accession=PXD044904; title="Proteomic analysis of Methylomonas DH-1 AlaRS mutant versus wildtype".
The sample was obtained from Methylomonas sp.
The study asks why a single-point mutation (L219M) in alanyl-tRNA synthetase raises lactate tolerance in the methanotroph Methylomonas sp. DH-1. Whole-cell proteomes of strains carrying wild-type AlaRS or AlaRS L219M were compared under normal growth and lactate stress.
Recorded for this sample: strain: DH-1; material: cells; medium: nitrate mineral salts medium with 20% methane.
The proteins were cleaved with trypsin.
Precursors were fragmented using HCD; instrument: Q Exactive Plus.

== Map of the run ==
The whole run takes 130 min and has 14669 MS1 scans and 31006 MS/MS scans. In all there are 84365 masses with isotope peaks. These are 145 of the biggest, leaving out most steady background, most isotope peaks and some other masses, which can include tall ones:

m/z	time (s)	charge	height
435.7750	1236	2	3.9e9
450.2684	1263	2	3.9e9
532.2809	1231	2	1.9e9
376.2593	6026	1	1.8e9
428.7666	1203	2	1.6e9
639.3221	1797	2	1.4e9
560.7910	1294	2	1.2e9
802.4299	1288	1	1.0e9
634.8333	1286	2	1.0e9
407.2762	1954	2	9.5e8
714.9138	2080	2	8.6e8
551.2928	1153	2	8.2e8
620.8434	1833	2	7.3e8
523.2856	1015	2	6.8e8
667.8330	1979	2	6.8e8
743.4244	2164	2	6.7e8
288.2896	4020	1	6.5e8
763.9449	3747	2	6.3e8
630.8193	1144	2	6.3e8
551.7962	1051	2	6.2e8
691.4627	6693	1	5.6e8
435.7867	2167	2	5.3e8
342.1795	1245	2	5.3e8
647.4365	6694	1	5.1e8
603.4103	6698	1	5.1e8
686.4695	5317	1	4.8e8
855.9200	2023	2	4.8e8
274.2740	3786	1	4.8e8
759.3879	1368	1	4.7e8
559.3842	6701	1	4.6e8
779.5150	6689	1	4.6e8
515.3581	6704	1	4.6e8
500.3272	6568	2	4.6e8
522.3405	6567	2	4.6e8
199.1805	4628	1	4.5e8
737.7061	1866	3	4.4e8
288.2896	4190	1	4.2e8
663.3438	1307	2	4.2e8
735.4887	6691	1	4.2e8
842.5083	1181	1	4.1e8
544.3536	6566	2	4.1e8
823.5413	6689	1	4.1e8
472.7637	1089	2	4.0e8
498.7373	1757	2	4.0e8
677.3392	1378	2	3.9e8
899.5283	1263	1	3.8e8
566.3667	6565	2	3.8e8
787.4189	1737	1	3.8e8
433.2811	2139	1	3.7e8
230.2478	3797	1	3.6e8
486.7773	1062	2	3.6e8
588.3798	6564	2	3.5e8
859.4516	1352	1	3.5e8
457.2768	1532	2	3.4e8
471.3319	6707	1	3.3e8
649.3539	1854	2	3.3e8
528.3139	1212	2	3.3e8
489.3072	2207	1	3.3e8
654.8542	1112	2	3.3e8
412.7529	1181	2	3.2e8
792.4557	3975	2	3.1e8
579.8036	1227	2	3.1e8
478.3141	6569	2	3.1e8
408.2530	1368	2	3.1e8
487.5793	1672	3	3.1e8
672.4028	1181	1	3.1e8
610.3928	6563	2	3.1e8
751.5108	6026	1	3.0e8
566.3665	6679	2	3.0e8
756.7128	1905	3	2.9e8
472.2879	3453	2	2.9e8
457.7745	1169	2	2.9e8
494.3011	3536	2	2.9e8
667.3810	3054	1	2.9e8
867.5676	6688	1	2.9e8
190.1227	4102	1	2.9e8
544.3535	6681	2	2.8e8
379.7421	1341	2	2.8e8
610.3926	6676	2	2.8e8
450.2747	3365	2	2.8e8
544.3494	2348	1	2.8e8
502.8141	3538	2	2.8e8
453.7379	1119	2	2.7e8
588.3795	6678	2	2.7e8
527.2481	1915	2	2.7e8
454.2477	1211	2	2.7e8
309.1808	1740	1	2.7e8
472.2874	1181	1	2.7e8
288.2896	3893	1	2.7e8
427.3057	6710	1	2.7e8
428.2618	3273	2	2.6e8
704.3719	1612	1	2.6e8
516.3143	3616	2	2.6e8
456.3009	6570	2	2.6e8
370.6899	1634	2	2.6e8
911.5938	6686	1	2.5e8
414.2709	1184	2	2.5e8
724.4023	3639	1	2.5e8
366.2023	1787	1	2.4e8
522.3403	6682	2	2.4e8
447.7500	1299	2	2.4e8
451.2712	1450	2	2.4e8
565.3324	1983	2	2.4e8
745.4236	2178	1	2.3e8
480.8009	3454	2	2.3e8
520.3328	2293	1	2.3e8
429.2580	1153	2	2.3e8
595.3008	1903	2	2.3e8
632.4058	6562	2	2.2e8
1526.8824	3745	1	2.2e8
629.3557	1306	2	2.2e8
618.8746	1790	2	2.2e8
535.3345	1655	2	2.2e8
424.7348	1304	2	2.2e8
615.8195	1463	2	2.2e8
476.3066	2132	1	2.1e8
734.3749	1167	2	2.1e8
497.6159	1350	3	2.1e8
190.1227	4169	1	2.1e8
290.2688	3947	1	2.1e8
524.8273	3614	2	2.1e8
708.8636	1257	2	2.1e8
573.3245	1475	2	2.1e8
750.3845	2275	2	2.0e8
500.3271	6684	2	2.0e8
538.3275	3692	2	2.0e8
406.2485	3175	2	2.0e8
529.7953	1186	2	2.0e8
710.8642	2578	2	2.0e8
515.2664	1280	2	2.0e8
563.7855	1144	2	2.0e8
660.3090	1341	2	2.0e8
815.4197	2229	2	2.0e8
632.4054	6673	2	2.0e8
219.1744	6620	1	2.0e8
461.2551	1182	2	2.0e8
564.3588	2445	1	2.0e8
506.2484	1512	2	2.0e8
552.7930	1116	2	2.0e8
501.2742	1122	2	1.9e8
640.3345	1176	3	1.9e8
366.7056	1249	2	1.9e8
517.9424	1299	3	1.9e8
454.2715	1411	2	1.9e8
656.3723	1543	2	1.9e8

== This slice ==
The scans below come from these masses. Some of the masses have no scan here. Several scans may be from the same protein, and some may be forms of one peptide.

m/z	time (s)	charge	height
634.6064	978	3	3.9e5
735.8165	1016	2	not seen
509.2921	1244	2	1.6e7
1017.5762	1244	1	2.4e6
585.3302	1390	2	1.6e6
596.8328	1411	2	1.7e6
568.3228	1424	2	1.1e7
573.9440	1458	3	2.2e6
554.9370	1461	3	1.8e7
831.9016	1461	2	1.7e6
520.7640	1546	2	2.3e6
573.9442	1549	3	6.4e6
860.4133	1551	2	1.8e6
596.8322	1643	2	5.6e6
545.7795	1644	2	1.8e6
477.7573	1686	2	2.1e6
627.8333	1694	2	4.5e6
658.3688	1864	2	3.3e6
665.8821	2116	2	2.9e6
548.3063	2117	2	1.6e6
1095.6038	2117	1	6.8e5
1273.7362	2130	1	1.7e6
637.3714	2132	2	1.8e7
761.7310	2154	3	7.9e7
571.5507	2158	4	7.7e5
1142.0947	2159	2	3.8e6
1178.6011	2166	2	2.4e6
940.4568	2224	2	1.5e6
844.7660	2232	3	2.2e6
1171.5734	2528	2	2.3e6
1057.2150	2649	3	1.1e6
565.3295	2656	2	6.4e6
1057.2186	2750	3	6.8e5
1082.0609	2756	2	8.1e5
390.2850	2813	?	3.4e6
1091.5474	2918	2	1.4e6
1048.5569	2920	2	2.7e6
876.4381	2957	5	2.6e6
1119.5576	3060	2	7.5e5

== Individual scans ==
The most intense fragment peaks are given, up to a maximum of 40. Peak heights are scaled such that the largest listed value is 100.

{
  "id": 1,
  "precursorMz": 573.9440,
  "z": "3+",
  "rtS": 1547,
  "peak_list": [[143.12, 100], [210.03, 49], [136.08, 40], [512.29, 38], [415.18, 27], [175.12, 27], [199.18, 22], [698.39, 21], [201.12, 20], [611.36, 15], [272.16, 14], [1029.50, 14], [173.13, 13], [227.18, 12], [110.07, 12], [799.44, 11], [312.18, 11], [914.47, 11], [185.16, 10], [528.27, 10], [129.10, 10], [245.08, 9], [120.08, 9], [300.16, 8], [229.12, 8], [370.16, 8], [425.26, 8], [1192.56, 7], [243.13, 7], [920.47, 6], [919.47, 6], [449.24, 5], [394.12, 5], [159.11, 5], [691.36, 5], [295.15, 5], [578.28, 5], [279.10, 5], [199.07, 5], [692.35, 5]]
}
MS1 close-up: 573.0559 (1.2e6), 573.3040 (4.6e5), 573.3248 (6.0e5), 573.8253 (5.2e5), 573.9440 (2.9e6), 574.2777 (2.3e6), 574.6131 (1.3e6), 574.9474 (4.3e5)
Best candidate: (+57.02)-LEDLYDDTSVSIHR (moderate)
From: Glutamate synthase large subunit (A1356_08100, A0A291IKY5, Methylomonas koyamae), if the peptide is right
Peak annotations: 175.12 [y1] | 312.18 [y2] | 425.26 [y3] | 512.29 [y4] | 611.36 [y5] | 698.39 [y6] | 799.44 [y7] | 914.47 [y8] | 1029.50 [y9] | 1192.56 [y10] | 300.16 [b2] | 415.18 [b3] | 528.27 [b4] | 295.15 [y2-NH3] | 143.12 [a1] | 272.16 [a2] | 173.13 [internal SI-CO] | 201.12 [internal SI] | 229.12 [internal DL] | 245.08 [internal ED] | 279.10 [internal YD] | 394.12 [internal YDD] | 110.07 [immonium H] | 136.08 [immonium Y]

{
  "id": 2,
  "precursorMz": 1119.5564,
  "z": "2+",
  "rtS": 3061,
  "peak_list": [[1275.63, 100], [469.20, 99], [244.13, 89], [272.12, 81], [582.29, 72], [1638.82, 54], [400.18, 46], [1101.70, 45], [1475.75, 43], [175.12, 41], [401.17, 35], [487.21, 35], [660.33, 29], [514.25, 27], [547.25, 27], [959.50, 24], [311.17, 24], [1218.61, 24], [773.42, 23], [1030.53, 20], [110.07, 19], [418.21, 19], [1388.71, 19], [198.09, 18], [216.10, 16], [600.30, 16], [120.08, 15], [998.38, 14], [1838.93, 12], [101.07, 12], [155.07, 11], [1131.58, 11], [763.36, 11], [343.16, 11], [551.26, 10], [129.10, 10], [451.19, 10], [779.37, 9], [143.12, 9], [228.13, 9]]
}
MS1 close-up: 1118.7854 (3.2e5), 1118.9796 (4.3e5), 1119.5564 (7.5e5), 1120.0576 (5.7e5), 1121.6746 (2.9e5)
Best candidate: (+57.02)-DVQSIYSIGSTAWIIEQDR (moderate)
From: Glutamate synthase large subunit (A1356_08100, A0A291IKY5, Methylomonas koyamae), if the peptide is right
Peak annotations: 175.12 [y1] | 418.21 [y3] | 547.25 [y4] | 660.33 [y5] | 773.42 [y6] | 959.50 [y7] | 1030.53 [y8] | 1131.58 [y9] | 1218.61 [y10] | 1275.63 [y11] | 1388.71 [y12] | 1475.75 [y13] | 1638.82 [y14] | 1838.93 [y16] | 272.12 [b2] | 400.18 [b3] | 487.21 [b4] | 600.30 [b5] | 763.36 [b6] | 469.20 [b4-H2O] | 582.29 [b5-H2O] | 244.13 [a2] | 198.09 [internal QS-H2O] | 216.10 [internal QS] | 228.13 [internal VQ] | 101.07 [immonium Q]

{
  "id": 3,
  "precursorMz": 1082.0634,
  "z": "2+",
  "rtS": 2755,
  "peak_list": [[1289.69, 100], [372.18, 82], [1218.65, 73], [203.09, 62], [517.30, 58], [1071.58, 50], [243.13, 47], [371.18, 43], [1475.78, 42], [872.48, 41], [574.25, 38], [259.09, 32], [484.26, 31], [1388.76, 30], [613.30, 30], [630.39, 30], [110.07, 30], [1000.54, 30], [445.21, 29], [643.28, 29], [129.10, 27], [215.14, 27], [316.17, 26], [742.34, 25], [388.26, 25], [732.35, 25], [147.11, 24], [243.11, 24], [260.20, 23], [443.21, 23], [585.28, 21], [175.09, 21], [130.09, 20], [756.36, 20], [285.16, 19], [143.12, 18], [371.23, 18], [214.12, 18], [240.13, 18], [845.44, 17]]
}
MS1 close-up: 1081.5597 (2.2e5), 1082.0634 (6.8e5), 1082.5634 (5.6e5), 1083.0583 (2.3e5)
Best candidate: AMIEELSVAFAQNQIEQIK as its M+1 isotope (very high)
From: Glutamate synthase large subunit (A1356_08100, A0A291IKY5, Methylomonas koyamae)
Peak annotations: 147.11 [y1] | 260.20 [y2] | 388.26 [y3] | 517.30 [y4] | 630.39 [y5] | 872.48 [y7] | 1000.54 [y8] | 1071.58 [y9] | 1218.65 [y10] | 1289.69 [y11] | 1388.76 [y12] | 1475.78 [y13] | 203.09 [b2] | 316.17 [b3] | 445.21 [b4] | 574.25 [b5] | 129.10 [y1-H2O] | 130.09 [y1-NH3] | 371.23 [y3-NH3] | 756.36 [b7-H2O] | 175.09 [a2] | 215.14 [internal IE-CO] | 243.11 [internal QN] | 243.13 [internal IE] | 259.09 [internal EE] | 372.18 [internal IEE]

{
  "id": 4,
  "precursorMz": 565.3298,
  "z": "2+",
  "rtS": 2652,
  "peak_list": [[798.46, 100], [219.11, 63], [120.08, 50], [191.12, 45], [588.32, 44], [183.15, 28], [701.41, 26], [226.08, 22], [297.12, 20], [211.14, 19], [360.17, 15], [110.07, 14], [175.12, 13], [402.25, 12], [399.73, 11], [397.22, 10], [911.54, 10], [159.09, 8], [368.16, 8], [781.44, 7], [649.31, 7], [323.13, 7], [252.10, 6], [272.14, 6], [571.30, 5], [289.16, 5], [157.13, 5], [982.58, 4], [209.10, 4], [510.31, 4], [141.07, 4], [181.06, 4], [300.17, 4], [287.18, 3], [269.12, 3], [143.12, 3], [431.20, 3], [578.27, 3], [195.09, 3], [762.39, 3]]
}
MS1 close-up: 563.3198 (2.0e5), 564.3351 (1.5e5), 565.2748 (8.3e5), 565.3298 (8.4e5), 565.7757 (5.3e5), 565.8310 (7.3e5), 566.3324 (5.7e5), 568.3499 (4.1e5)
Best candidate: FALPLWLNR (very high)
From: Glutamate synthase large subunit (A1356_08100, A0A291IKY5, Methylomonas koyamae)
Peak annotations: 175.12 [y1] | 289.16 [y2] | 402.25 [y3] | 588.32 [y4] | 701.41 [y5] | 798.46 [y6] | 399.73 [y6++] | 911.54 [y7] | 982.58 [y8] | 219.11 [b2] | 272.14 [y2-NH3] | 571.30 [y4-NH3] | 781.44 [y6-NH3] | 191.12 [a2] | 183.15 [internal LP-CO] | 211.14 [internal LP] | 300.17 [internal LW] | 397.22 [internal PLW] | 510.31 [internal LPLW] | 120.08 [immonium F] | 159.09 [immonium W]

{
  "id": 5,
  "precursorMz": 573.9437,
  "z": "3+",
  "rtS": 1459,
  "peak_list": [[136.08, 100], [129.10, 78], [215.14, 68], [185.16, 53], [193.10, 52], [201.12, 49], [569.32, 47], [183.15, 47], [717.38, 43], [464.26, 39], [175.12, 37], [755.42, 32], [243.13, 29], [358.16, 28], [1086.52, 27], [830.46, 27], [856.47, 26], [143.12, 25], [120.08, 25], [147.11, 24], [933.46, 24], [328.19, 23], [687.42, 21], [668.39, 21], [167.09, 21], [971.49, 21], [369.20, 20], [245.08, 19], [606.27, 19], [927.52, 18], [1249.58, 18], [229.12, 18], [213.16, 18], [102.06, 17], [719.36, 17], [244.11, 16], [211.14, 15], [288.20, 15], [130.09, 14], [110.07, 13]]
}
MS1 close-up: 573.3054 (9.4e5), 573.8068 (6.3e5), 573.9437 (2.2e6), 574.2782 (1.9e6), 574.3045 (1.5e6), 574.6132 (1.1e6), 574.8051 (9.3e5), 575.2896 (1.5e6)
Best candidate: LEDLYDDTSVSIH(+57.02)R (moderate)
From: Glutamate synthase large subunit (A1356_08100, A0A291IKY5, Methylomonas koyamae), if the peptide is right
Peak annotations: 175.12 [y1] | 369.20 [y2] | 569.32 [y4] | 668.39 [y5] | 755.42 [y6] | 856.47 [y7] | 971.49 [y8] | 1086.52 [y9] | 1249.58 [y10] | 243.13 [b2] | 358.16 [b3] | 215.14 [a2] | 102.06 [immonium E] | 110.07 [immonium H] | 136.08 [immonium Y]

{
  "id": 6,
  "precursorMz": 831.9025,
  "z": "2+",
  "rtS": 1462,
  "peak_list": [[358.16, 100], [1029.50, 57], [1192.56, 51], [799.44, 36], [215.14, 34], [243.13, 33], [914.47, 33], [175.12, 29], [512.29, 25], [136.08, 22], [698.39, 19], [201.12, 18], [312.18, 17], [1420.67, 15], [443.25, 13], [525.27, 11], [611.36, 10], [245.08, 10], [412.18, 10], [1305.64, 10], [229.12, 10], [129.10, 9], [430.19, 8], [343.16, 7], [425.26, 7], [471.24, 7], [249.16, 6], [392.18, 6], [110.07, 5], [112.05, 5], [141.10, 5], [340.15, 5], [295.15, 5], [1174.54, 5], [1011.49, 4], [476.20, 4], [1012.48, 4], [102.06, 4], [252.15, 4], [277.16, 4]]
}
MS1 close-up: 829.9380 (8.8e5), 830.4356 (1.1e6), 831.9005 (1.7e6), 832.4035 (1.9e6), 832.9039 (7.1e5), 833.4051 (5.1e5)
Best candidate: LEDLYDDTSVSIHR (very high)
From: Glutamate synthase large subunit (A1356_08100, A0A291IKY5, Methylomonas koyamae)
Peak annotations: 175.12 [y1] | 312.18 [y2] | 425.26 [y3] | 512.29 [y4] | 611.36 [y5] | 698.39 [y6] | 799.44 [y7] | 914.47 [y8] | 1029.50 [y9] | 1192.56 [y10] | 1305.64 [y11] | 1420.67 [y12] | 243.13 [b2] | 358.16 [b3] | 471.24 [b4] | 295.15 [y2-NH3] | 1011.49 [y9-H2O] | 340.15 [b3-H2O] | 215.14 [a2] | 443.25 [a4] | 201.12 [internal SI] | 229.12 [internal DL] | 245.08 [internal ED] | 249.16 [internal LY-CO] | 277.16 [internal LY] | 392.18 [internal DLY] | 102.06 [immonium E] | 110.07 [immonium H] | 136.08 [immonium Y]

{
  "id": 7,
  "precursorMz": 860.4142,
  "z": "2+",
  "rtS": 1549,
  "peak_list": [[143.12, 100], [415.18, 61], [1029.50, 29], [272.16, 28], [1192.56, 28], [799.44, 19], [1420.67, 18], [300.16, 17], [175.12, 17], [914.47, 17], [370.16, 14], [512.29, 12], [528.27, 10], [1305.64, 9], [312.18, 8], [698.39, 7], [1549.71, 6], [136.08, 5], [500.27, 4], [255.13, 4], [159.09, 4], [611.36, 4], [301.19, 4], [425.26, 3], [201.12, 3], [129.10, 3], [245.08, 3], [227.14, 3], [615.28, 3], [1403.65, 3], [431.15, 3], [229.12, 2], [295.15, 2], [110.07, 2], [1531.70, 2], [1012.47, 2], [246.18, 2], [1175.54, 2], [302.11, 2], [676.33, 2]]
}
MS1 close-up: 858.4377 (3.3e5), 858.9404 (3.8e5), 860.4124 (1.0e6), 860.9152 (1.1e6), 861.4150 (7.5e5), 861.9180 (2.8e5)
Against scan 6, the neutral mass is about 57.02 Da heavier. The peaks in common include scan 6's y5, y6, y7, y8, y9, y10, y11 and y12. Shifted by that mass: that scan's b2 to 300.16, b3 to 415.18, b4 to 528.27.
Best candidate: (+57.02)-LEDLYDDTSVSIHR (high)
From: Glutamate synthase large subunit (A1356_08100, A0A291IKY5, Methylomonas koyamae)
Peak annotations: 175.12 [y1] | 312.18 [y2] | 425.26 [y3] | 512.29 [y4] | 611.36 [y5] | 698.39 [y6] | 799.44 [y7] | 914.47 [y8] | 1029.50 [y9] | 1192.56 [y10] | 1305.64 [y11] | 1420.67 [y12] | 1549.71 [y13] | 300.16 [b2] | 415.18 [b3] | 528.27 [b4] | 295.15 [y2-NH3] | 1012.47 [y9-NH3] | 1175.54 [y10-NH3] | 1403.65 [y12-NH3] | 1531.70 [y13-H2O] | 143.12 [a1] | 272.16 [a2] | 500.27 [a4] | 201.12 [internal SI] | 229.12 [internal DL] | 245.08 [internal ED] | 110.07 [immonium H] | 136.08 [immonium Y]

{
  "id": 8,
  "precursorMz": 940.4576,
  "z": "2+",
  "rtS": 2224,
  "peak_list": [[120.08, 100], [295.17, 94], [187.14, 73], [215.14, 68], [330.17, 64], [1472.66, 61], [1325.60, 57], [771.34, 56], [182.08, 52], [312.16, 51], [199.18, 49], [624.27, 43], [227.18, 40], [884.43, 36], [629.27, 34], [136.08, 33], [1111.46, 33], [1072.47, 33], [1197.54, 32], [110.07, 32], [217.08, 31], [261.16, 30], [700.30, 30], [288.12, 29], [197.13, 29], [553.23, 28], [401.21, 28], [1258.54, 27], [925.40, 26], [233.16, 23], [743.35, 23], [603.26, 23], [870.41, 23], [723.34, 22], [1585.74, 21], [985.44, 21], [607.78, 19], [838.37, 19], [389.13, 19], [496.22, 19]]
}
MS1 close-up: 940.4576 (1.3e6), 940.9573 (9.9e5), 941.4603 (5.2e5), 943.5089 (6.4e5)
Best candidate: LTDASDVAASHEQFILY (very high)
From: Glutamate synthase large subunit (A1356_08100, A0A291IKY5, Methylomonas koyamae)
Peak annotations: 182.08 [y1] | 295.17 [y2] | 215.14 [b2] | 330.17 [b3] | 401.21 [b4] | 603.26 [b6] | 1197.54 [b12] | 1325.60 [b13] | 1472.66 [b14] | 1585.74 [b15] | 197.13 [b2-H2O] | 312.16 [b3-H2O] | 187.14 [a2] | 199.18 [internal IL-CO] | 217.08 [internal TD] | 227.18 [internal IL] | 233.16 [internal FI-CO] | 261.16 [internal FI] | 288.12 [internal TDA] | 389.13 [internal DASD] | 110.07 [immonium H] | 120.08 [immonium F] | 136.08 [immonium Y]

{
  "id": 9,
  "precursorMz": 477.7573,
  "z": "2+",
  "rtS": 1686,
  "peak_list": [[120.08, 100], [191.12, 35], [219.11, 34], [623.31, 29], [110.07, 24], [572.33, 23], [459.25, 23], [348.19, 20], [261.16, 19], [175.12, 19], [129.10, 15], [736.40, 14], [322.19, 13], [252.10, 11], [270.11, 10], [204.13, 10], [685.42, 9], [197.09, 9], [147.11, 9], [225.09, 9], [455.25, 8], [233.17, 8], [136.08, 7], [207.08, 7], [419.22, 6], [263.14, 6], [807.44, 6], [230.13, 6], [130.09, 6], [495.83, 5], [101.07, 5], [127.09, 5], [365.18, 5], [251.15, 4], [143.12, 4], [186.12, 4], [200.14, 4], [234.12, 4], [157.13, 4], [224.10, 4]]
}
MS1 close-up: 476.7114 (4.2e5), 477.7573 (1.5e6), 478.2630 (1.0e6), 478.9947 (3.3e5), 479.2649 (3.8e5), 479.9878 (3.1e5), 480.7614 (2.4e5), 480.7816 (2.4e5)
Best candidate: FALFGASGGK (very high)
From: Glutamate synthase large subunit (A1356_08100, A0A291IKY5, Methylomonas koyamae)
Peak annotations: 147.11 [y1] | 204.13 [y2] | 261.16 [y3] | 348.19 [y4] | 419.22 [y5] | 623.31 [y7] | 736.40 [y8] | 807.44 [y9] | 219.11 [b2] | 129.10 [y1-H2O] | 130.09 [y1-NH3] | 186.12 [y2-H2O] | 191.12 [a2] | 120.08 [immonium F]

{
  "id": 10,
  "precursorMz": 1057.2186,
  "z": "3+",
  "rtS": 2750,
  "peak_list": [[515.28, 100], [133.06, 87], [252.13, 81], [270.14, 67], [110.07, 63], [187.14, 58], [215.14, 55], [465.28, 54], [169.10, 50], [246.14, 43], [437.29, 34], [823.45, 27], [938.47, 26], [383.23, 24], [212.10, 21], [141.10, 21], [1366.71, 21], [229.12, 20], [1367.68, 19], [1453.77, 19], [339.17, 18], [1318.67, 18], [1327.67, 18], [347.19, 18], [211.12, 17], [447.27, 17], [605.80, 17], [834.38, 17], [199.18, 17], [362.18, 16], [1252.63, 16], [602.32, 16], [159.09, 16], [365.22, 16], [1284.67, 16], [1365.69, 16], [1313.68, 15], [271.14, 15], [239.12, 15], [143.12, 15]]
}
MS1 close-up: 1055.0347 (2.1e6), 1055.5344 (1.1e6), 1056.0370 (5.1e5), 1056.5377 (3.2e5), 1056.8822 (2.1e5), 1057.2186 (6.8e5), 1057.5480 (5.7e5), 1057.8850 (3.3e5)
Best candidate: IITHPNFNGNTLDNDIM(+15.99)LIKLSSPATLNS (low)
From: Trypsin (P00761, Sus scrofa), a common contaminant, if the peptide is right
Peak annotations: 602.32 [y6] | 465.28 [b4] | 823.45 [b7] | 1284.67 [b23++] | 447.27 [b4-H2O] | 199.18 [a2] | 437.29 [a4] | 110.07 [immonium H]

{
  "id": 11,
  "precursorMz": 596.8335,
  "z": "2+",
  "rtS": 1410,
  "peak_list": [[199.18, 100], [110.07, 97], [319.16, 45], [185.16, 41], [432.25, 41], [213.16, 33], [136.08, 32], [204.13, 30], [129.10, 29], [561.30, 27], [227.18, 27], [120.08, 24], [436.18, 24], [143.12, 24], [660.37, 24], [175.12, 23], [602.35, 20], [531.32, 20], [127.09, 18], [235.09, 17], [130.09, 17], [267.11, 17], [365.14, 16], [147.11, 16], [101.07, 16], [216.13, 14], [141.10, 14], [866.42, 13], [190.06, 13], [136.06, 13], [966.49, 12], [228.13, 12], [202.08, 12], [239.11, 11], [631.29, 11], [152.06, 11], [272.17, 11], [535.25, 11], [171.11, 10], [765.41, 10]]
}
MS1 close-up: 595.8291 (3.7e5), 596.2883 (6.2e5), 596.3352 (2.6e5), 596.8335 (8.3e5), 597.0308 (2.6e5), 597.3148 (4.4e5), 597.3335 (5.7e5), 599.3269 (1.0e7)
Best candidate: LINSYAVID(+57.02)K (moderate)
From: Glutamate synthase large subunit (A1356_08100, A0A291IKY5, Methylomonas koyamae), if the peptide is right
Peak annotations: 147.11 [y1] | 319.16 [y2] | 432.25 [y3] | 531.32 [y4] | 602.35 [y5] | 765.41 [y6] | 966.49 [y8] | 227.18 [b2] | 129.10 [y1-H2O] | 130.09 [y1-NH3] | 199.18 [a2] | 365.14 [internal NSY] | 436.18 [internal NSYA] | 136.08 [immonium Y]

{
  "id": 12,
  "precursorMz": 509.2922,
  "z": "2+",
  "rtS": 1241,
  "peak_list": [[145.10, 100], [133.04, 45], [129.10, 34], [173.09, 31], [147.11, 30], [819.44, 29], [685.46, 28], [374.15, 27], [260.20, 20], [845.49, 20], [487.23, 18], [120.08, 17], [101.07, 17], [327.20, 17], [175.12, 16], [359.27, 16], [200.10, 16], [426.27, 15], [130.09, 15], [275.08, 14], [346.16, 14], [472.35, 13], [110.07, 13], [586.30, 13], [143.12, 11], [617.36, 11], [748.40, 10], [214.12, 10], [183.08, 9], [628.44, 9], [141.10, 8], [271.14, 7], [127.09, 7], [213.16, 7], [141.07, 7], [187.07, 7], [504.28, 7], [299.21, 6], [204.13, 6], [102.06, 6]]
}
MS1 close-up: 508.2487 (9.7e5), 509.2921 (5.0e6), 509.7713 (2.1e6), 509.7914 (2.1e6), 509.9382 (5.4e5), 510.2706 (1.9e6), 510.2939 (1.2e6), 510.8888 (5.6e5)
Best candidate: TAC(+57.02)GGVIVIK (very high)
From: Glutamate synthase large subunit (A1356_08100, A0A291IKY5, Methylomonas koyamae)
Peak annotations: 147.11 [y1] | 260.20 [y2] | 359.27 [y3] | 472.35 [y4] | 628.44 [y6] | 685.46 [y7] | 845.49 [y8] | 173.09 [b2] | 129.10 [y1-H2O] | 130.09 [y1-NH3] | 145.10 [a2] | 213.16 [internal VI] | 214.12 [internal GGV] | 275.08 [internal C(+57.02)GG] | 327.20 [internal GGVI] | 374.15 [internal C(+57.02)GGV] | 133.04 [immonium C(cam)]
Probably co-isolated: AQAMIESLR/2 at m/z 509.77, with 175.12 [y1] | 200.10 [b2] | 271.14 [b3] | 504.28 [y4] | 617.36 [y5] | 748.40 [y6] | 819.44 [y7]

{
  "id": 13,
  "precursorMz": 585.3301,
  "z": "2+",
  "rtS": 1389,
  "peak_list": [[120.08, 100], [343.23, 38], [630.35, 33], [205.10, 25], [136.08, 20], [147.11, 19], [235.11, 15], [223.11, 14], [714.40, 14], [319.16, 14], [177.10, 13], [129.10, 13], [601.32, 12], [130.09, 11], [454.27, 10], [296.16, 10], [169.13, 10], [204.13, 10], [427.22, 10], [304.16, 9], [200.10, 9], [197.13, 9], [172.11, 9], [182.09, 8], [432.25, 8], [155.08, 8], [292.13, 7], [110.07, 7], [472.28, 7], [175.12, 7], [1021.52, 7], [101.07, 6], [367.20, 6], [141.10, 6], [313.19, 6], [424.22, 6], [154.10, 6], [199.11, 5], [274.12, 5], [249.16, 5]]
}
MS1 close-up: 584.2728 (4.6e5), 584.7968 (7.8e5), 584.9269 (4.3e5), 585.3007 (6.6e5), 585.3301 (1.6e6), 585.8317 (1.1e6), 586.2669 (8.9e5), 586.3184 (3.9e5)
Best candidate: QALAGVPTID(+57.02)K (moderate)
From: Glutamate synthase large subunit (A1356_08100, A0A291IKY5, Methylomonas koyamae), if the peptide is right
Peak annotations: 147.11 [y1] | 319.16 [y2] | 432.25 [y3] | 630.35 [y5] | 200.10 [b2] | 313.19 [b3] | 129.10 [y1-H2O] | 130.09 [y1-NH3] | 182.09 [b2-H2O] | 296.16 [b3-NH3] | 367.20 [b4-NH3] | 424.22 [b5-NH3] | 101.07 [a1] | 172.11 [a2]

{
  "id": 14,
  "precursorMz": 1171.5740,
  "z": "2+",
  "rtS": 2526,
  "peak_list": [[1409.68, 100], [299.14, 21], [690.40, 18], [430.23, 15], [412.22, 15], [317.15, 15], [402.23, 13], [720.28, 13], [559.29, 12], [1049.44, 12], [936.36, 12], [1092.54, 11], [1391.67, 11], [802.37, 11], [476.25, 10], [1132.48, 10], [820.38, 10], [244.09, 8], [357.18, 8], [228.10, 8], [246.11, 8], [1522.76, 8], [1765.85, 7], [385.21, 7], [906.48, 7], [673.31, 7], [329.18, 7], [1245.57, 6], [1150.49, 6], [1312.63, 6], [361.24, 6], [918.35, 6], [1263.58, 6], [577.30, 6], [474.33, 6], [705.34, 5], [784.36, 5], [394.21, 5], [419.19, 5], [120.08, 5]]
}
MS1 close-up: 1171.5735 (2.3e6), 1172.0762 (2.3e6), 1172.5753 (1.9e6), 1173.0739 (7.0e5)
Best candidate: TGSALFN(+0.98)GAIPGYGETDSELTLK (high)
From: Glutamate synthase large subunit (A1356_08100, A0A291IKY5, Methylomonas koyamae)
Peak annotations: 361.24 [y3] | 474.33 [y4] | 690.40 [y6] | 906.48 [y8] | 1092.54 [y10] | 1312.63 [y12] | 1409.68 [y13] | 705.34 [y13++] | 1522.76 [y14] | 1765.85 [y17] | 246.11 [b3] | 317.15 [b4] | 430.23 [b5] | 577.30 [b6] | 820.38 [b9] | 1391.67 [y13-H2O] | 228.10 [b3-H2O] | 299.14 [b4-H2O] | 412.22 [b5-H2O] | 559.29 [b6-H2O] | 802.37 [b9-H2O] | 402.23 [a5] | 244.09 [internal N(+0.98)GA] | 329.18 [internal GSAL] | 357.18 [internal N(+0.98)GAI] | 120.08 [immonium F]

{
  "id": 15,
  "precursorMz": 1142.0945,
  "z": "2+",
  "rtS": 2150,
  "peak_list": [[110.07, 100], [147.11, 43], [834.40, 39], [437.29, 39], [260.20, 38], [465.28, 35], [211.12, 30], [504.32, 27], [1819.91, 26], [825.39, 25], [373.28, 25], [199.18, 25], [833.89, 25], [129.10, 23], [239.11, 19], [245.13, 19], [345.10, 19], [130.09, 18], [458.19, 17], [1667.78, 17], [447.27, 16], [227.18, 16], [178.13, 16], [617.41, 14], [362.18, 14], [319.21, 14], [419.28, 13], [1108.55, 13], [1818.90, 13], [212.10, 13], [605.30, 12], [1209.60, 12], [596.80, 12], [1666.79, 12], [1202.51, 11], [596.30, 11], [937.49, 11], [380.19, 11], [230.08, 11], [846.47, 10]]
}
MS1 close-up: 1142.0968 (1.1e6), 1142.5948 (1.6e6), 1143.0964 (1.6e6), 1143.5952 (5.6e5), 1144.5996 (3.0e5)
Best candidate: IITHPNFNGNTLDNDIMLIK (very high)
From: Trypsin (P00761, Sus scrofa), a common contaminant
Peak annotations: 147.11 [y1] | 260.20 [y2] | 373.28 [y3] | 504.32 [y4] | 617.41 [y5] | 846.47 [y7] | 1818.90 [y16] | 227.18 [b2] | 465.28 [b4] | 937.49 [b8] | 1108.55 [b10] | 1209.60 [b11] | 605.30 [b11++] | 1666.79 [b15] | 833.89 [b15++] | 129.10 [y1-H2O] | 130.09 [y1-NH3] | 447.27 [b4-H2O] | 596.30 [b11-H2O++] | 825.39 [b15-NH3++] | 199.18 [a2] | 437.29 [a4] | 211.12 [internal TH-CO] | 212.10 [internal PN] | 230.08 [internal DN] | 239.11 [internal TH] | 245.13 [internal IM] | 345.10 [internal DND] | 458.19 [internal LDND] | 110.07 [immonium H] | 596.80 [b11-H2O++ isotope] | 834.40 [b15++ isotope] | 1819.91 [y16 isotope]

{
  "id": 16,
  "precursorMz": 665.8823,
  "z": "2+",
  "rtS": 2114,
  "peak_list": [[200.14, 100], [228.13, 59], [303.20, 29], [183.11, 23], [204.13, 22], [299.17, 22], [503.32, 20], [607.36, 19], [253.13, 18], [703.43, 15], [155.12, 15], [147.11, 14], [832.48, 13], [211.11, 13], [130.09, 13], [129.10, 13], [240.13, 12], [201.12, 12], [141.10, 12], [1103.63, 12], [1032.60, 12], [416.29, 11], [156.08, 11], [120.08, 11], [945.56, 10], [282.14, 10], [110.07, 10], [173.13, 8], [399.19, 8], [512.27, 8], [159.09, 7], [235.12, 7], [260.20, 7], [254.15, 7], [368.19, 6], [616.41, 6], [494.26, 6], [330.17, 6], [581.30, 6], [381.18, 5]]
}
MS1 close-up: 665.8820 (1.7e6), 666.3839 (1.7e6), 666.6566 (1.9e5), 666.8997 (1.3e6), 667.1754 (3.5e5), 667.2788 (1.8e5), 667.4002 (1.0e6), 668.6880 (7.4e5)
Best candidate: not identified

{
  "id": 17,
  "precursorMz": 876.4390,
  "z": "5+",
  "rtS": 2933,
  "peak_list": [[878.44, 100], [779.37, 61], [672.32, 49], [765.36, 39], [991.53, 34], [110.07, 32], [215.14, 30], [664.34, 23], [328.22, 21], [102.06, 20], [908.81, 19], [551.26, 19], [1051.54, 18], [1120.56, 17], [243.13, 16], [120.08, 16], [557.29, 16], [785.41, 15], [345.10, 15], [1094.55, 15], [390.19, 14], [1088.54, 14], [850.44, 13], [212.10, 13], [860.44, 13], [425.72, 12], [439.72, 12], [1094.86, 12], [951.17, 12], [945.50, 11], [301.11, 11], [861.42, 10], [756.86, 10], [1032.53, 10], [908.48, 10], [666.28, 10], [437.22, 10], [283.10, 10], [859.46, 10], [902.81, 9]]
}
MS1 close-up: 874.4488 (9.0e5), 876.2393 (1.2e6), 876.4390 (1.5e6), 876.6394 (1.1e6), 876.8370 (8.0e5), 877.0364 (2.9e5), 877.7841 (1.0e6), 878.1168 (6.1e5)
Best candidate: GEHNIDVLEGNEQFINAAKIITHPNFNGNTLDNDIM(+15.99)LIK (low)
From: Trypsin (P00761, Sus scrofa), a common contaminant, if the peptide is right
Peak annotations: 551.26 [b5] | 765.36 [b7] | 878.44 [b8] | 439.72 [b8++] | 861.42 [b8-NH3] | 1088.54 [b20-NH3++] | 850.44 [a8] | 283.10 [internal EGN-H2O] | 301.11 [internal EGN] | 328.22 [internal IIT] | 345.10 [internal DND] | 102.06 [immonium E] | 110.07 [immonium H] | 120.08 [immonium F]

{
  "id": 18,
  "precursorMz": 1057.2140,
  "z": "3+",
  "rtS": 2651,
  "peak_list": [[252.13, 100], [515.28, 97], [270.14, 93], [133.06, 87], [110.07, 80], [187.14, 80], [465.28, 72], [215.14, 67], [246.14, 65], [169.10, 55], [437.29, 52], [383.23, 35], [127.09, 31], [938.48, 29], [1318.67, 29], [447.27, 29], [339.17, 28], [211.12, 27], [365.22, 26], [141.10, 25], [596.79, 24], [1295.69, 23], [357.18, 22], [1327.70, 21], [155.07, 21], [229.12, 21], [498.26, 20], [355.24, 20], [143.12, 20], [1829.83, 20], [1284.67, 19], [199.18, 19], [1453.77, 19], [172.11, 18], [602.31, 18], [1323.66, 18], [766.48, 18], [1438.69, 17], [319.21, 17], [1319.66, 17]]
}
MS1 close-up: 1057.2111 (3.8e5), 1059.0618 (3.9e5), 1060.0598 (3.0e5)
Best candidate: IITHPNFNGNTLDNDIM(+15.99)LIKLSSPATLNS (low)
From: Trypsin (P00761, Sus scrofa), a common contaminant, if the peptide is right
Peak annotations: 602.31 [y6] | 465.28 [b4] | 1284.67 [b23++] | 447.27 [b4-H2O] | 596.79 [b11-NH3++] | 199.18 [a2] | 437.29 [a4] | 110.07 [immonium H]

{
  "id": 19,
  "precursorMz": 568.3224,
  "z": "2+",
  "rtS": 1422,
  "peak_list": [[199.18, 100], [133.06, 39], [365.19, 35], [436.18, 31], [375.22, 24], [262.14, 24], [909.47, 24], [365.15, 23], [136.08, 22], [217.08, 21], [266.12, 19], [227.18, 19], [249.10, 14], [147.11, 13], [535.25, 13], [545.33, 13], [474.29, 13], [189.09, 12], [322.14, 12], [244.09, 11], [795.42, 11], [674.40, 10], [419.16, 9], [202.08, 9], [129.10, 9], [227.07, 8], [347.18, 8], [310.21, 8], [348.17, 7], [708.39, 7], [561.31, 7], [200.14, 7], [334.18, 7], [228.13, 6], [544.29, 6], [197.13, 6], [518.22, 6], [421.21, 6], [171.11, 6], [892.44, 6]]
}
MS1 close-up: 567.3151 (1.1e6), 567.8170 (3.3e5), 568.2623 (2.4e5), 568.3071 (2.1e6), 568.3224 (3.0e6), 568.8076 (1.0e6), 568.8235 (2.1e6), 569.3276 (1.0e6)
Best candidate: LINSYAVIDK (very high)
From: Glutamate synthase large subunit (A1356_08100, A0A291IKY5, Methylomonas koyamae)
Peak annotations: 147.11 [y1] | 262.14 [y2] | 375.22 [y3] | 474.29 [y4] | 545.33 [y5] | 708.39 [y6] | 795.42 [y7] | 909.47 [y8] | 227.18 [b2] | 129.10 [y1-H2O] | 892.44 [y8-NH3] | 199.18 [a2] | 171.11 [internal AV] | 200.14 [internal IN-CO] | 202.08 [internal NS] | 228.13 [internal IN] | 322.14 [internal SYA] | 334.18 [internal YAV] | 365.15 [internal NSY] | 421.21 [internal SYAV] | 436.18 [internal NSYA] | 136.08 [immonium Y]

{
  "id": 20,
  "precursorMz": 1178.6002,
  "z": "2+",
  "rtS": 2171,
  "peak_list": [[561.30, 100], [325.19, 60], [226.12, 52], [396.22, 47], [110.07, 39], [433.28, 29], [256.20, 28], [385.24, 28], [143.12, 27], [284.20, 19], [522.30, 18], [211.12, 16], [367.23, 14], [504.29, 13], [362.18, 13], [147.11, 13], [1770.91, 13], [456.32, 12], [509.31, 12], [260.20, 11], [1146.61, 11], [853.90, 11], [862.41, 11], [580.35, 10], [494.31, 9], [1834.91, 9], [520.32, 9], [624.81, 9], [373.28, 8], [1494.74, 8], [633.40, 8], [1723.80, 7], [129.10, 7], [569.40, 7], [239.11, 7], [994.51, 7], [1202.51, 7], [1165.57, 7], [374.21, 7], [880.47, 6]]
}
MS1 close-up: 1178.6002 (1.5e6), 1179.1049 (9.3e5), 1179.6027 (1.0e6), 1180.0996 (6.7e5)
Against scan 15, the neutral mass is about 73.01 Da heavier. Shared peaks include scan 15's y1, y2 and y3.
Best candidate: (+57.02)-IITHPNFNGNTLDNDIM(+15.99)LIK (moderate)
From: Trypsin (P00761, Sus scrofa), a common contaminant, if the peptide is right
Peak annotations: 147.11 [y1] | 260.20 [y2] | 373.28 [y3] | 520.32 [y4] | 633.40 [y5] | 1834.91 [y16] | 284.20 [b2] | 385.24 [b3] | 522.30 [b4] | 880.47 [b7] | 994.51 [b8] | 1165.57 [b10] | 1494.74 [b13] | 1723.80 [b15] | 862.41 [b15++] | 129.10 [y1-H2O] | 456.32 [y4-CH4SO] | 569.40 [y5-CH4SO] | 1770.91 [y16-CH4SO] | 367.23 [b3-H2O] | 504.29 [b4-H2O] | 624.81 [b11-H2O++] | 853.90 [b15-NH3++] | 143.12 [a1] | 256.20 [a2] | 494.31 [a4] | 1146.61 [precursor-CH4SO++] | 211.12 [internal TH-CO] | 239.11 [internal TH] | 374.21 [internal IM(+15.99)L] | 110.07 [immonium H]

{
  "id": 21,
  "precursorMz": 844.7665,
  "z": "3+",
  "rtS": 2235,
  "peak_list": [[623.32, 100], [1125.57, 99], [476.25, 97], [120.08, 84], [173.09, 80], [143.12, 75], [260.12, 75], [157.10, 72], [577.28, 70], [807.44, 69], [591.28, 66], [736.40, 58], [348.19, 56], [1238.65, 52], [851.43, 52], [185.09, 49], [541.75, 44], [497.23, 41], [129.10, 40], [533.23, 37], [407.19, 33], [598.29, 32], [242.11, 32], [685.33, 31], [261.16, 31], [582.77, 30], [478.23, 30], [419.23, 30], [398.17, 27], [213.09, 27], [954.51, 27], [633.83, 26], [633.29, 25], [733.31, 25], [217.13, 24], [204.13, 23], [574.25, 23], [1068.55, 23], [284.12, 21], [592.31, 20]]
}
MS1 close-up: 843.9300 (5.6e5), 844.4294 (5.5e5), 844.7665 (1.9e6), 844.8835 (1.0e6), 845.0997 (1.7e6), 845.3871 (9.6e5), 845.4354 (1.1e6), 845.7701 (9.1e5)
Relative to scan 9, this peptide measures about 1577.78 Da heavier. Shared peaks include scan 9's y2, y3, y4, y5, y7, y8 and y9.
Best candidate: SPGGGSNKPGENVLIGNFALFGASGGK (very high)
From: Glutamate synthase large subunit (A1356_08100, A0A291IKY5, Methylomonas koyamae)
Peak annotations: 204.13 [y2] | 261.16 [y3] | 348.19 [y4] | 419.23 [y5] | 476.25 [y6] | 623.32 [y7] | 736.40 [y8] | 807.44 [y9] | 954.51 [y10] | 1068.55 [y11] | 1125.57 [y12] | 1238.65 [y13] | 185.09 [b2] | 242.11 [b3] | 685.33 [b8] | 541.75 [b12++] | 591.28 [b13++] | 129.10 [y1-H2O] | 533.23 [b12-NH3++] | 582.77 [b13-NH3++] | 157.10 [a2] | 284.12 [internal PGE] | 398.17 [internal PGEN] | 497.23 [internal PGENV] | 120.08 [immonium F]

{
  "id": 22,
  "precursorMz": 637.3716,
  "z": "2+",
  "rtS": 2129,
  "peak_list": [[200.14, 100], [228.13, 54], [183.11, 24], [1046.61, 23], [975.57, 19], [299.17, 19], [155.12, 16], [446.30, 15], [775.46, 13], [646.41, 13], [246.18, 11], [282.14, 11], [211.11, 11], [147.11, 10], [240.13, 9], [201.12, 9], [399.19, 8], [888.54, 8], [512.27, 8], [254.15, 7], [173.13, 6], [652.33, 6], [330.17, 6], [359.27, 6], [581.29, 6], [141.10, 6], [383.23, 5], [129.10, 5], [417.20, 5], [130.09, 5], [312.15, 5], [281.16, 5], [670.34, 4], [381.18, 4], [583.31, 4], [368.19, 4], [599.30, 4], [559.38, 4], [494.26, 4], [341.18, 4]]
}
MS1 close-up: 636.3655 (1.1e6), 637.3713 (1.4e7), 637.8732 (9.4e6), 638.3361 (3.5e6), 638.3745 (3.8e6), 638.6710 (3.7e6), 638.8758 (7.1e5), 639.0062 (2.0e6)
Best candidate: NLASLESLSIVK (very high)
From: Glutamate synthase large subunit (A1356_08100, A0A291IKY5, Methylomonas koyamae)
Peak annotations: 147.11 [y1] | 246.18 [y2] | 359.27 [y3] | 446.30 [y4] | 559.38 [y5] | 646.41 [y6] | 775.46 [y7] | 888.54 [y8] | 975.57 [y9] | 1046.61 [y10] | 228.13 [b2] | 299.17 [b3] | 129.10 [y1-H2O] | 130.09 [y1-NH3] | 211.11 [b2-NH3] | 281.16 [b3-H2O] | 282.14 [b3-NH3] | 368.19 [b4-H2O] | 200.14 [a2] | 173.13 [internal SL-CO] | 183.11 [internal SL-H2O] | 201.12 [internal SL] | 312.15 [internal SLE-H2O] | 330.17 [internal SLE] | 417.20 [internal SLES]

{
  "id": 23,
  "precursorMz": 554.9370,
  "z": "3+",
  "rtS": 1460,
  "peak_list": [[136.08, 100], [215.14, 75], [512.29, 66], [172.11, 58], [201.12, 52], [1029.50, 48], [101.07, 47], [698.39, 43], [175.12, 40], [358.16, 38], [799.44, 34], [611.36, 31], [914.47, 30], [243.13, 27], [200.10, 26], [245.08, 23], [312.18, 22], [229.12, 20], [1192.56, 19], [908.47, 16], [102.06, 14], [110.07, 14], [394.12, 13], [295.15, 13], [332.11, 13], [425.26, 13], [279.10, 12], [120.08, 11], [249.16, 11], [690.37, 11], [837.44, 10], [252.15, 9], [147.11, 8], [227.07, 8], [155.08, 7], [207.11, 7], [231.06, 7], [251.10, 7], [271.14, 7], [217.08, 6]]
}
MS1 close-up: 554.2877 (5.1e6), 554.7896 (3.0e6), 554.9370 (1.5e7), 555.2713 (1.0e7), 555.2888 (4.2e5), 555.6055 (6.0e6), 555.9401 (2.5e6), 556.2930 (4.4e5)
The same neutral mass as scan 6, at another charge and at about the same time. The peaks in common include scan 6's y3, y4, y5, y6, y7, y8, y9 and y10.
Best candidate: LEDLYDDTSVSIHR (very high)
From: Glutamate synthase large subunit (A1356_08100, A0A291IKY5, Methylomonas koyamae)
Peak annotations: 175.12 [y1] | 312.18 [y2] | 425.26 [y3] | 512.29 [y4] | 611.36 [y5] | 698.39 [y6] | 799.44 [y7] | 914.47 [y8] | 1029.50 [y9] | 1192.56 [y10] | 243.13 [b2] | 358.16 [b3] | 295.15 [y2-NH3] | 215.14 [a2] | 201.12 [internal SI] | 217.08 [internal DT] | 227.07 [internal ED-H2O] | 229.12 [internal DL] | 231.06 [internal DD] | 245.08 [internal ED] | 251.10 [internal YD-CO] | 279.10 [internal YD] | 332.11 [internal DDT] | 394.12 [internal YDD] | 102.06 [immonium E] | 110.07 [immonium H] | 136.08 [immonium Y]

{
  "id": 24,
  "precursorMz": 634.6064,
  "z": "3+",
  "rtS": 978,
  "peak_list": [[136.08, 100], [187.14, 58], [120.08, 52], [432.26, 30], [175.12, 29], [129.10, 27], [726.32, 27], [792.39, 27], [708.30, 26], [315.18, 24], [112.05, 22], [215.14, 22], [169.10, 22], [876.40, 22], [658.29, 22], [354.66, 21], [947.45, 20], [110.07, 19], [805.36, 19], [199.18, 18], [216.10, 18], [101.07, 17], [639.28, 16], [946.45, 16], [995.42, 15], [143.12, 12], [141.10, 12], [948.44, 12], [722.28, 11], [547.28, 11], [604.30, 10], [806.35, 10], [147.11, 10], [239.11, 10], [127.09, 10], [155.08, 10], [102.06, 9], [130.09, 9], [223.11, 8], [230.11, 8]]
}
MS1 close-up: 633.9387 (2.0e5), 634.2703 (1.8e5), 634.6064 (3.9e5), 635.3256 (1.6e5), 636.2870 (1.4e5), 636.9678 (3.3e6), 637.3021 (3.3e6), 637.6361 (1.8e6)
Best candidate: THGSAGQSYAAFNNDGM(+15.99)R as its M+2 isotope (moderate)
From: Glutamate synthase large subunit (A1356_08100, A0A291IKY5, Methylomonas koyamae), if the peptide is right
Peak annotations: 175.12 [y1] | 722.28 [y6] | 239.11 [b2] | 639.28 [b7] | 726.32 [b8] | 315.18 [y3-CH4SO] | 658.29 [y6-CH4SO] | 805.36 [y7-CH4SO] | 876.40 [y8-CH4SO] | 708.30 [b8-H2O] | 354.66 [b8-H2O++] | 216.10 [internal GSA] | 101.07 [immonium Q] | 110.07 [immonium H] | 120.08 [immonium F] | 136.08 [immonium Y]

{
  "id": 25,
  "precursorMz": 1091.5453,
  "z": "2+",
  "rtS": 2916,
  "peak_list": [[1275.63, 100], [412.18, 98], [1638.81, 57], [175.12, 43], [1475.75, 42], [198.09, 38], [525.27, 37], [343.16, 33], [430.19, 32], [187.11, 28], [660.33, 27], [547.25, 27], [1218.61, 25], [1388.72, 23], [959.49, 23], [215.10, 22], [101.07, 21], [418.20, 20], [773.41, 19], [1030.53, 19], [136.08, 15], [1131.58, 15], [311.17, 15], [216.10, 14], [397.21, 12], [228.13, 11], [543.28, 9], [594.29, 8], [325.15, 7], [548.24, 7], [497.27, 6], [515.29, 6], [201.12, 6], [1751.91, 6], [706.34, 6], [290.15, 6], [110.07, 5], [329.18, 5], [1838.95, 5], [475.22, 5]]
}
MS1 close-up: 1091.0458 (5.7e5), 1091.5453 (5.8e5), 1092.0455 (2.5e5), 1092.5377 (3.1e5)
Best candidate: DVQSIYSIGSTAWIIEQDR as its M+1 isotope (very high)
From: Glutamate synthase large subunit (A1356_08100, A0A291IKY5, Methylomonas koyamae)
Peak annotations: 175.12 [y1] | 290.15 [y2] | 418.20 [y3] | 547.25 [y4] | 660.33 [y5] | 773.41 [y6] | 959.49 [y7] | 1030.53 [y8] | 1131.58 [y9] | 1218.61 [y10] | 1275.63 [y11] | 1388.72 [y12] | 1475.75 [y13] | 1638.81 [y14] | 1751.91 [y15] | 215.10 [b2] | 343.16 [b3] | 430.19 [b4] | 543.28 [b5] | 706.34 [b6] | 325.15 [b3-H2O] | 412.18 [b4-H2O] | 525.27 [b5-H2O] | 187.11 [a2] | 515.29 [a5] | 198.09 [internal QS-H2O] | 201.12 [internal SI] | 216.10 [internal QS] | 228.13 [internal VQ] | 311.17 [internal QSI-H2O] | 329.18 [internal QSI] | 101.07 [immonium Q] | 136.08 [immonium Y]

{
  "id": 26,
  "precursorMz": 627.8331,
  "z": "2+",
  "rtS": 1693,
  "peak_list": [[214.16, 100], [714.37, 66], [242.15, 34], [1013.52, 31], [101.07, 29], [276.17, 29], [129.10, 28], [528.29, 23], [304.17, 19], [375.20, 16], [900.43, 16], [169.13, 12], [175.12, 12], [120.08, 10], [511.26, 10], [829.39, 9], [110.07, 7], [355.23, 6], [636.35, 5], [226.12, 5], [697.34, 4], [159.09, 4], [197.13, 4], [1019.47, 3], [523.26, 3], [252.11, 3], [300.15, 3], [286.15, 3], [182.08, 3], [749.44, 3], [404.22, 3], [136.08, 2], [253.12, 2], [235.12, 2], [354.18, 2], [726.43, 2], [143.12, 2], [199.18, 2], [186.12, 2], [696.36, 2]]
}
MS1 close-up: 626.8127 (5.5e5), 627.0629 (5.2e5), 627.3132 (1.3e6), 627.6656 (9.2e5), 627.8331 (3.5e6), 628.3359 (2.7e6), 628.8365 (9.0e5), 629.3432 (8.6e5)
Best candidate: (+57.02)-AILADWPQQR (moderate)
From: Glutamate synthase large subunit (A1356_08100, A0A291IKY5, Methylomonas koyamae), if the peptide is right
Peak annotations: 175.12 [y1] | 528.29 [y4] | 714.37 [y5] | 829.39 [y6] | 900.43 [y7] | 1013.52 [y8] | 242.15 [b2] | 355.23 [b3] | 286.15 [y2-NH3] | 511.26 [y4-NH3] | 697.34 [y5-NH3] | 101.07 [a1] | 214.16 [a2] | 226.12 [internal PQ] | 300.15 [internal LAD] | 354.18 [internal PQQ] | 159.09 [immonium W]

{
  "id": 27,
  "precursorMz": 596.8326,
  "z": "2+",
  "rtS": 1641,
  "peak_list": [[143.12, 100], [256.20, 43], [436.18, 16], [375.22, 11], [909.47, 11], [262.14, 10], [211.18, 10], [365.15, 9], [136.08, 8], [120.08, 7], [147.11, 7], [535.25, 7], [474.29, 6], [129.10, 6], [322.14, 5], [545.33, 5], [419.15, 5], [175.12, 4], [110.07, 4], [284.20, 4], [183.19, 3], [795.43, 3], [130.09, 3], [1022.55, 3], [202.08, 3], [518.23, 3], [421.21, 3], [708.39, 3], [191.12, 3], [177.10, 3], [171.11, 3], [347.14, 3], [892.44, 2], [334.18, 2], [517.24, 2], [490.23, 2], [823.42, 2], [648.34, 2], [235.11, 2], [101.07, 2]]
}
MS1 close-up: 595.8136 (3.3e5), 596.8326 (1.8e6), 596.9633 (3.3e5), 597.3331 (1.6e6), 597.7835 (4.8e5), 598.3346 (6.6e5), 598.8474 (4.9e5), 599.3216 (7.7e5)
Relative to scan 19, this peptide measures about 57.02 Da heavier. The peaks in common include that scan's y1, y2, y3, y4, y5, y6, y7 and y8. Shifted by that mass: that scan's b2 to 284.20.
Best candidate: (+57.02)-LINSYAVIDK (high)
From: Glutamate synthase large subunit (A1356_08100, A0A291IKY5, Methylomonas koyamae)
Peak annotations: 147.11 [y1] | 262.14 [y2] | 375.22 [y3] | 474.29 [y4] | 545.33 [y5] | 708.39 [y6] | 795.43 [y7] | 909.47 [y8] | 1022.55 [y9] | 171.11 [b1] | 284.20 [b2] | 648.34 [b5] | 129.10 [y1-H2O] | 130.09 [y1-NH3] | 892.44 [y8-NH3] | 143.12 [a1] | 256.20 [a2] | 202.08 [internal NS] | 235.11 [internal YA] | 322.14 [internal SYA] | 334.18 [internal YAV] | 347.14 [internal NSY-H2O] | 365.15 [internal NSY] | 421.21 [internal SYAV] | 436.18 [internal NSYA] | 136.08 [immonium Y]

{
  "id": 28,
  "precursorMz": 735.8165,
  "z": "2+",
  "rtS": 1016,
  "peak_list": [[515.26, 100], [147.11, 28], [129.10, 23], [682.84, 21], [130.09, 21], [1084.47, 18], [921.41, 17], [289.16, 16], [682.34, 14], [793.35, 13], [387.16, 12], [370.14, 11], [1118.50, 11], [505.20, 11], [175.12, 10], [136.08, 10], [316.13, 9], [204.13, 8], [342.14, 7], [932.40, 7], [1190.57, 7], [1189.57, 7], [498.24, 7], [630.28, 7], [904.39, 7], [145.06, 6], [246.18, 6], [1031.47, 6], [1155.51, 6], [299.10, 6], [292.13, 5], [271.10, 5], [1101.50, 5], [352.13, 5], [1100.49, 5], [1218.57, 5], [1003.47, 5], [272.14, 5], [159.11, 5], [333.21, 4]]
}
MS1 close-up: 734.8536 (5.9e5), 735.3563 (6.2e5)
Best candidate: SGGNAYQYDPENR (very high)
From: Glutamate synthase large subunit (A1356_08100, A0A291IKY5, Methylomonas koyamae)
Peak annotations: 175.12 [y1] | 289.16 [y2] | 515.26 [y4] | 630.28 [y5] | 793.35 [y6] | 921.41 [y7] | 1084.47 [y8] | 1155.51 [y9] | 145.06 [b2] | 316.13 [b4] | 387.16 [b5] | 272.14 [y2-NH3] | 498.24 [y4-NH3] | 904.39 [y7-NH3] | 299.10 [b4-NH3] | 370.14 [b5-NH3] | 292.13 [internal YQ] | 136.08 [immonium Y]

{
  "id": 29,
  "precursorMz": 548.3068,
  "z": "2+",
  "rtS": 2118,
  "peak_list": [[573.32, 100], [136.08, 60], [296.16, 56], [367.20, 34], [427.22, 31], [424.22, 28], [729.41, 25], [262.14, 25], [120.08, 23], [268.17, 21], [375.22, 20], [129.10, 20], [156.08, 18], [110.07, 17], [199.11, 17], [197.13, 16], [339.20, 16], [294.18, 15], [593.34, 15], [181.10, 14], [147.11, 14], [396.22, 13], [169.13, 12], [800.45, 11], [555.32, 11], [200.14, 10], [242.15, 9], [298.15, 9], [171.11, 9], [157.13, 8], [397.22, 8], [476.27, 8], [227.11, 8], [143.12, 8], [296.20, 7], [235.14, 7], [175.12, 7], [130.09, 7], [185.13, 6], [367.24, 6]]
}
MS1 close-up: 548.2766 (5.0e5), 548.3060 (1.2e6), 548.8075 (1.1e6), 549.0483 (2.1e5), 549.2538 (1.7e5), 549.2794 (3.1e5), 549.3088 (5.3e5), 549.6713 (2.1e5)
Best candidate: (-17.03)-QALAGVPTIDK (very high)
From: Glutamate synthase large subunit (A1356_08100, A0A291IKY5, Methylomonas koyamae)
Peak annotations: 147.11 [y1] | 262.14 [y2] | 375.22 [y3] | 476.27 [y4] | 573.32 [y5] | 729.41 [y7] | 800.45 [y8] | 296.16 [b3] | 367.20 [b4] | 424.22 [b5] | 129.10 [y1-H2O] | 130.09 [y1-NH3] | 555.32 [y5-H2O] | 268.17 [a3] | 339.20 [a4] | 396.22 [a5] | 157.13 [internal AL-CO] | 169.13 [internal VP-CO] | 171.11 [internal PT-CO] | 181.10 [internal PT-H2O] | 185.13 [internal AL] | 197.13 [internal VP] | 199.11 [internal PT] | 242.15 [internal LAG] | 427.22 [internal PTID]

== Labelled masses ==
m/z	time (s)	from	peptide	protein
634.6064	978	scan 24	THGSAGQSYAAFNNDGM(+15.99)R as its M+2 isotope (uncertain)	Glutamate synthase large subunit (A0A291IKY5), if the peptide is right
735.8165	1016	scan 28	SGGNAYQYDPENR	Glutamate synthase large subunit (A0A291IKY5)
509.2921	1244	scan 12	TAC(+57.02)GGVIVIK	Glutamate synthase large subunit (A0A291IKY5)
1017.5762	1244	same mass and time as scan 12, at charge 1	TAC(+57.02)GGVIVIK	Glutamate synthase large subunit (A0A291IKY5)
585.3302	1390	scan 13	QALAGVPTID(+57.02)K (uncertain)	Glutamate synthase large subunit (A0A291IKY5), if the peptide is right
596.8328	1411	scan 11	LINSYAVID(+57.02)K (uncertain)	Glutamate synthase large subunit (A0A291IKY5), if the peptide is right
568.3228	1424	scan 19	LINSYAVIDK	Glutamate synthase large subunit (A0A291IKY5)
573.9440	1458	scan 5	LEDLYDDTSVSIH(+57.02)R (uncertain)	Glutamate synthase large subunit (A0A291IKY5), if the peptide is right
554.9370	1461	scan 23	LEDLYDDTSVSIHR	Glutamate synthase large subunit (A0A291IKY5)
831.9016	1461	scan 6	LEDLYDDTSVSIHR	Glutamate synthase large subunit (A0A291IKY5)
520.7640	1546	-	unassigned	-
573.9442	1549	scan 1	(+57.02)-LEDLYDDTSVSIHR (uncertain)	Glutamate synthase large subunit (A0A291IKY5), if the peptide is right
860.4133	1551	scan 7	(+57.02)-LEDLYDDTSVSIHR	Glutamate synthase large subunit (A0A291IKY5)
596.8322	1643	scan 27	(+57.02)-LINSYAVIDK	Glutamate synthase large subunit (A0A291IKY5)
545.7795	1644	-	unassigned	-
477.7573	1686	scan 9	FALFGASGGK	Glutamate synthase large subunit (A0A291IKY5)
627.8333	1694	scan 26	(+57.02)-AILADWPQQR (uncertain)	Glutamate synthase large subunit (A0A291IKY5), if the peptide is right
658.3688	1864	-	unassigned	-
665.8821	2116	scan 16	unassigned	-
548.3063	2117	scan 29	(-17.03)-QALAGVPTIDK	Glutamate synthase large subunit (A0A291IKY5)
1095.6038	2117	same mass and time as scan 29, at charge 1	(-17.03)-QALAGVPTIDK	Glutamate synthase large subunit (A0A291IKY5)
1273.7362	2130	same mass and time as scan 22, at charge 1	NLASLESLSIVK	Glutamate synthase large subunit (A0A291IKY5)
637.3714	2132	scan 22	NLASLESLSIVK	Glutamate synthase large subunit (A0A291IKY5)
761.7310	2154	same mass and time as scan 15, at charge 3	IITHPNFNGNTLDNDIMLIK	Trypsin (P00761) of Sus scrofa, a contaminant
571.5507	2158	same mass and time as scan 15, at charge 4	IITHPNFNGNTLDNDIMLIK	Trypsin (P00761) of Sus scrofa, a contaminant
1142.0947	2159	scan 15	IITHPNFNGNTLDNDIMLIK	Trypsin (P00761) of Sus scrofa, a contaminant
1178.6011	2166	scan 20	(+57.02)-IITHPNFNGNTLDNDIM(+15.99)LIK (uncertain)	Trypsin (P00761) of Sus scrofa, a contaminant, if the peptide is right
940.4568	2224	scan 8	LTDASDVAASHEQFILY	Glutamate synthase large subunit (A0A291IKY5)
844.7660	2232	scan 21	SPGGGSNKPGENVLIGNFALFGASGGK	Glutamate synthase large subunit (A0A291IKY5)
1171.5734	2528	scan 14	TGSALFN(+0.98)GAIPGYGETDSELTLK	Glutamate synthase large subunit (A0A291IKY5)
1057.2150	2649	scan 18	IITHPNFNGNTLDNDIM(+15.99)LIKLSSPATLNS (uncertain)	Trypsin (P00761) of Sus scrofa, a contaminant, if the peptide is right
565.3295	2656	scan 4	FALPLWLNR	Glutamate synthase large subunit (A0A291IKY5)
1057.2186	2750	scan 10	IITHPNFNGNTLDNDIM(+15.99)LIKLSSPATLNS (uncertain)	Trypsin (P00761) of Sus scrofa, a contaminant, if the peptide is right
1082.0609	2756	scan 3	AMIEELSVAFAQNQIEQIK as its M+1 isotope	Glutamate synthase large subunit (A0A291IKY5)
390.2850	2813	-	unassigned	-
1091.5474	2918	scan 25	DVQSIYSIGSTAWIIEQDR as its M+1 isotope	Glutamate synthase large subunit (A0A291IKY5)
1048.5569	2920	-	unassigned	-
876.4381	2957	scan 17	GEHNIDVLEGNEQFINAAKIITHPNFNGNTLDNDIM(+15.99)LIK (uncertain)	Trypsin (P00761) of Sus scrofa, a contaminant, if the peptide is right
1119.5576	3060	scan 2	(+57.02)-DVQSIYSIGSTAWIIEQDR (uncertain)	Glutamate synthase large subunit (A0A291IKY5), if the peptide is right

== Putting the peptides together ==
- Scans 3, 4, 6, 7, 8, 9, 12, 14, 19, 21, 22, 23, 25, 27, 28 and 29: 13 peptides of Glutamate synthase large subunit (A1356_08100, A0A291IKY5, Methylomonas koyamae). These scans cover residues 1459-1495, 1548-1591, 1621-1629, 1644-1662, 1667-1699, 1775-1793 and 1797-1819 of its 1827 residues. Scans 1, 2, 5, 11, 13, 24 and 26 may belong here too.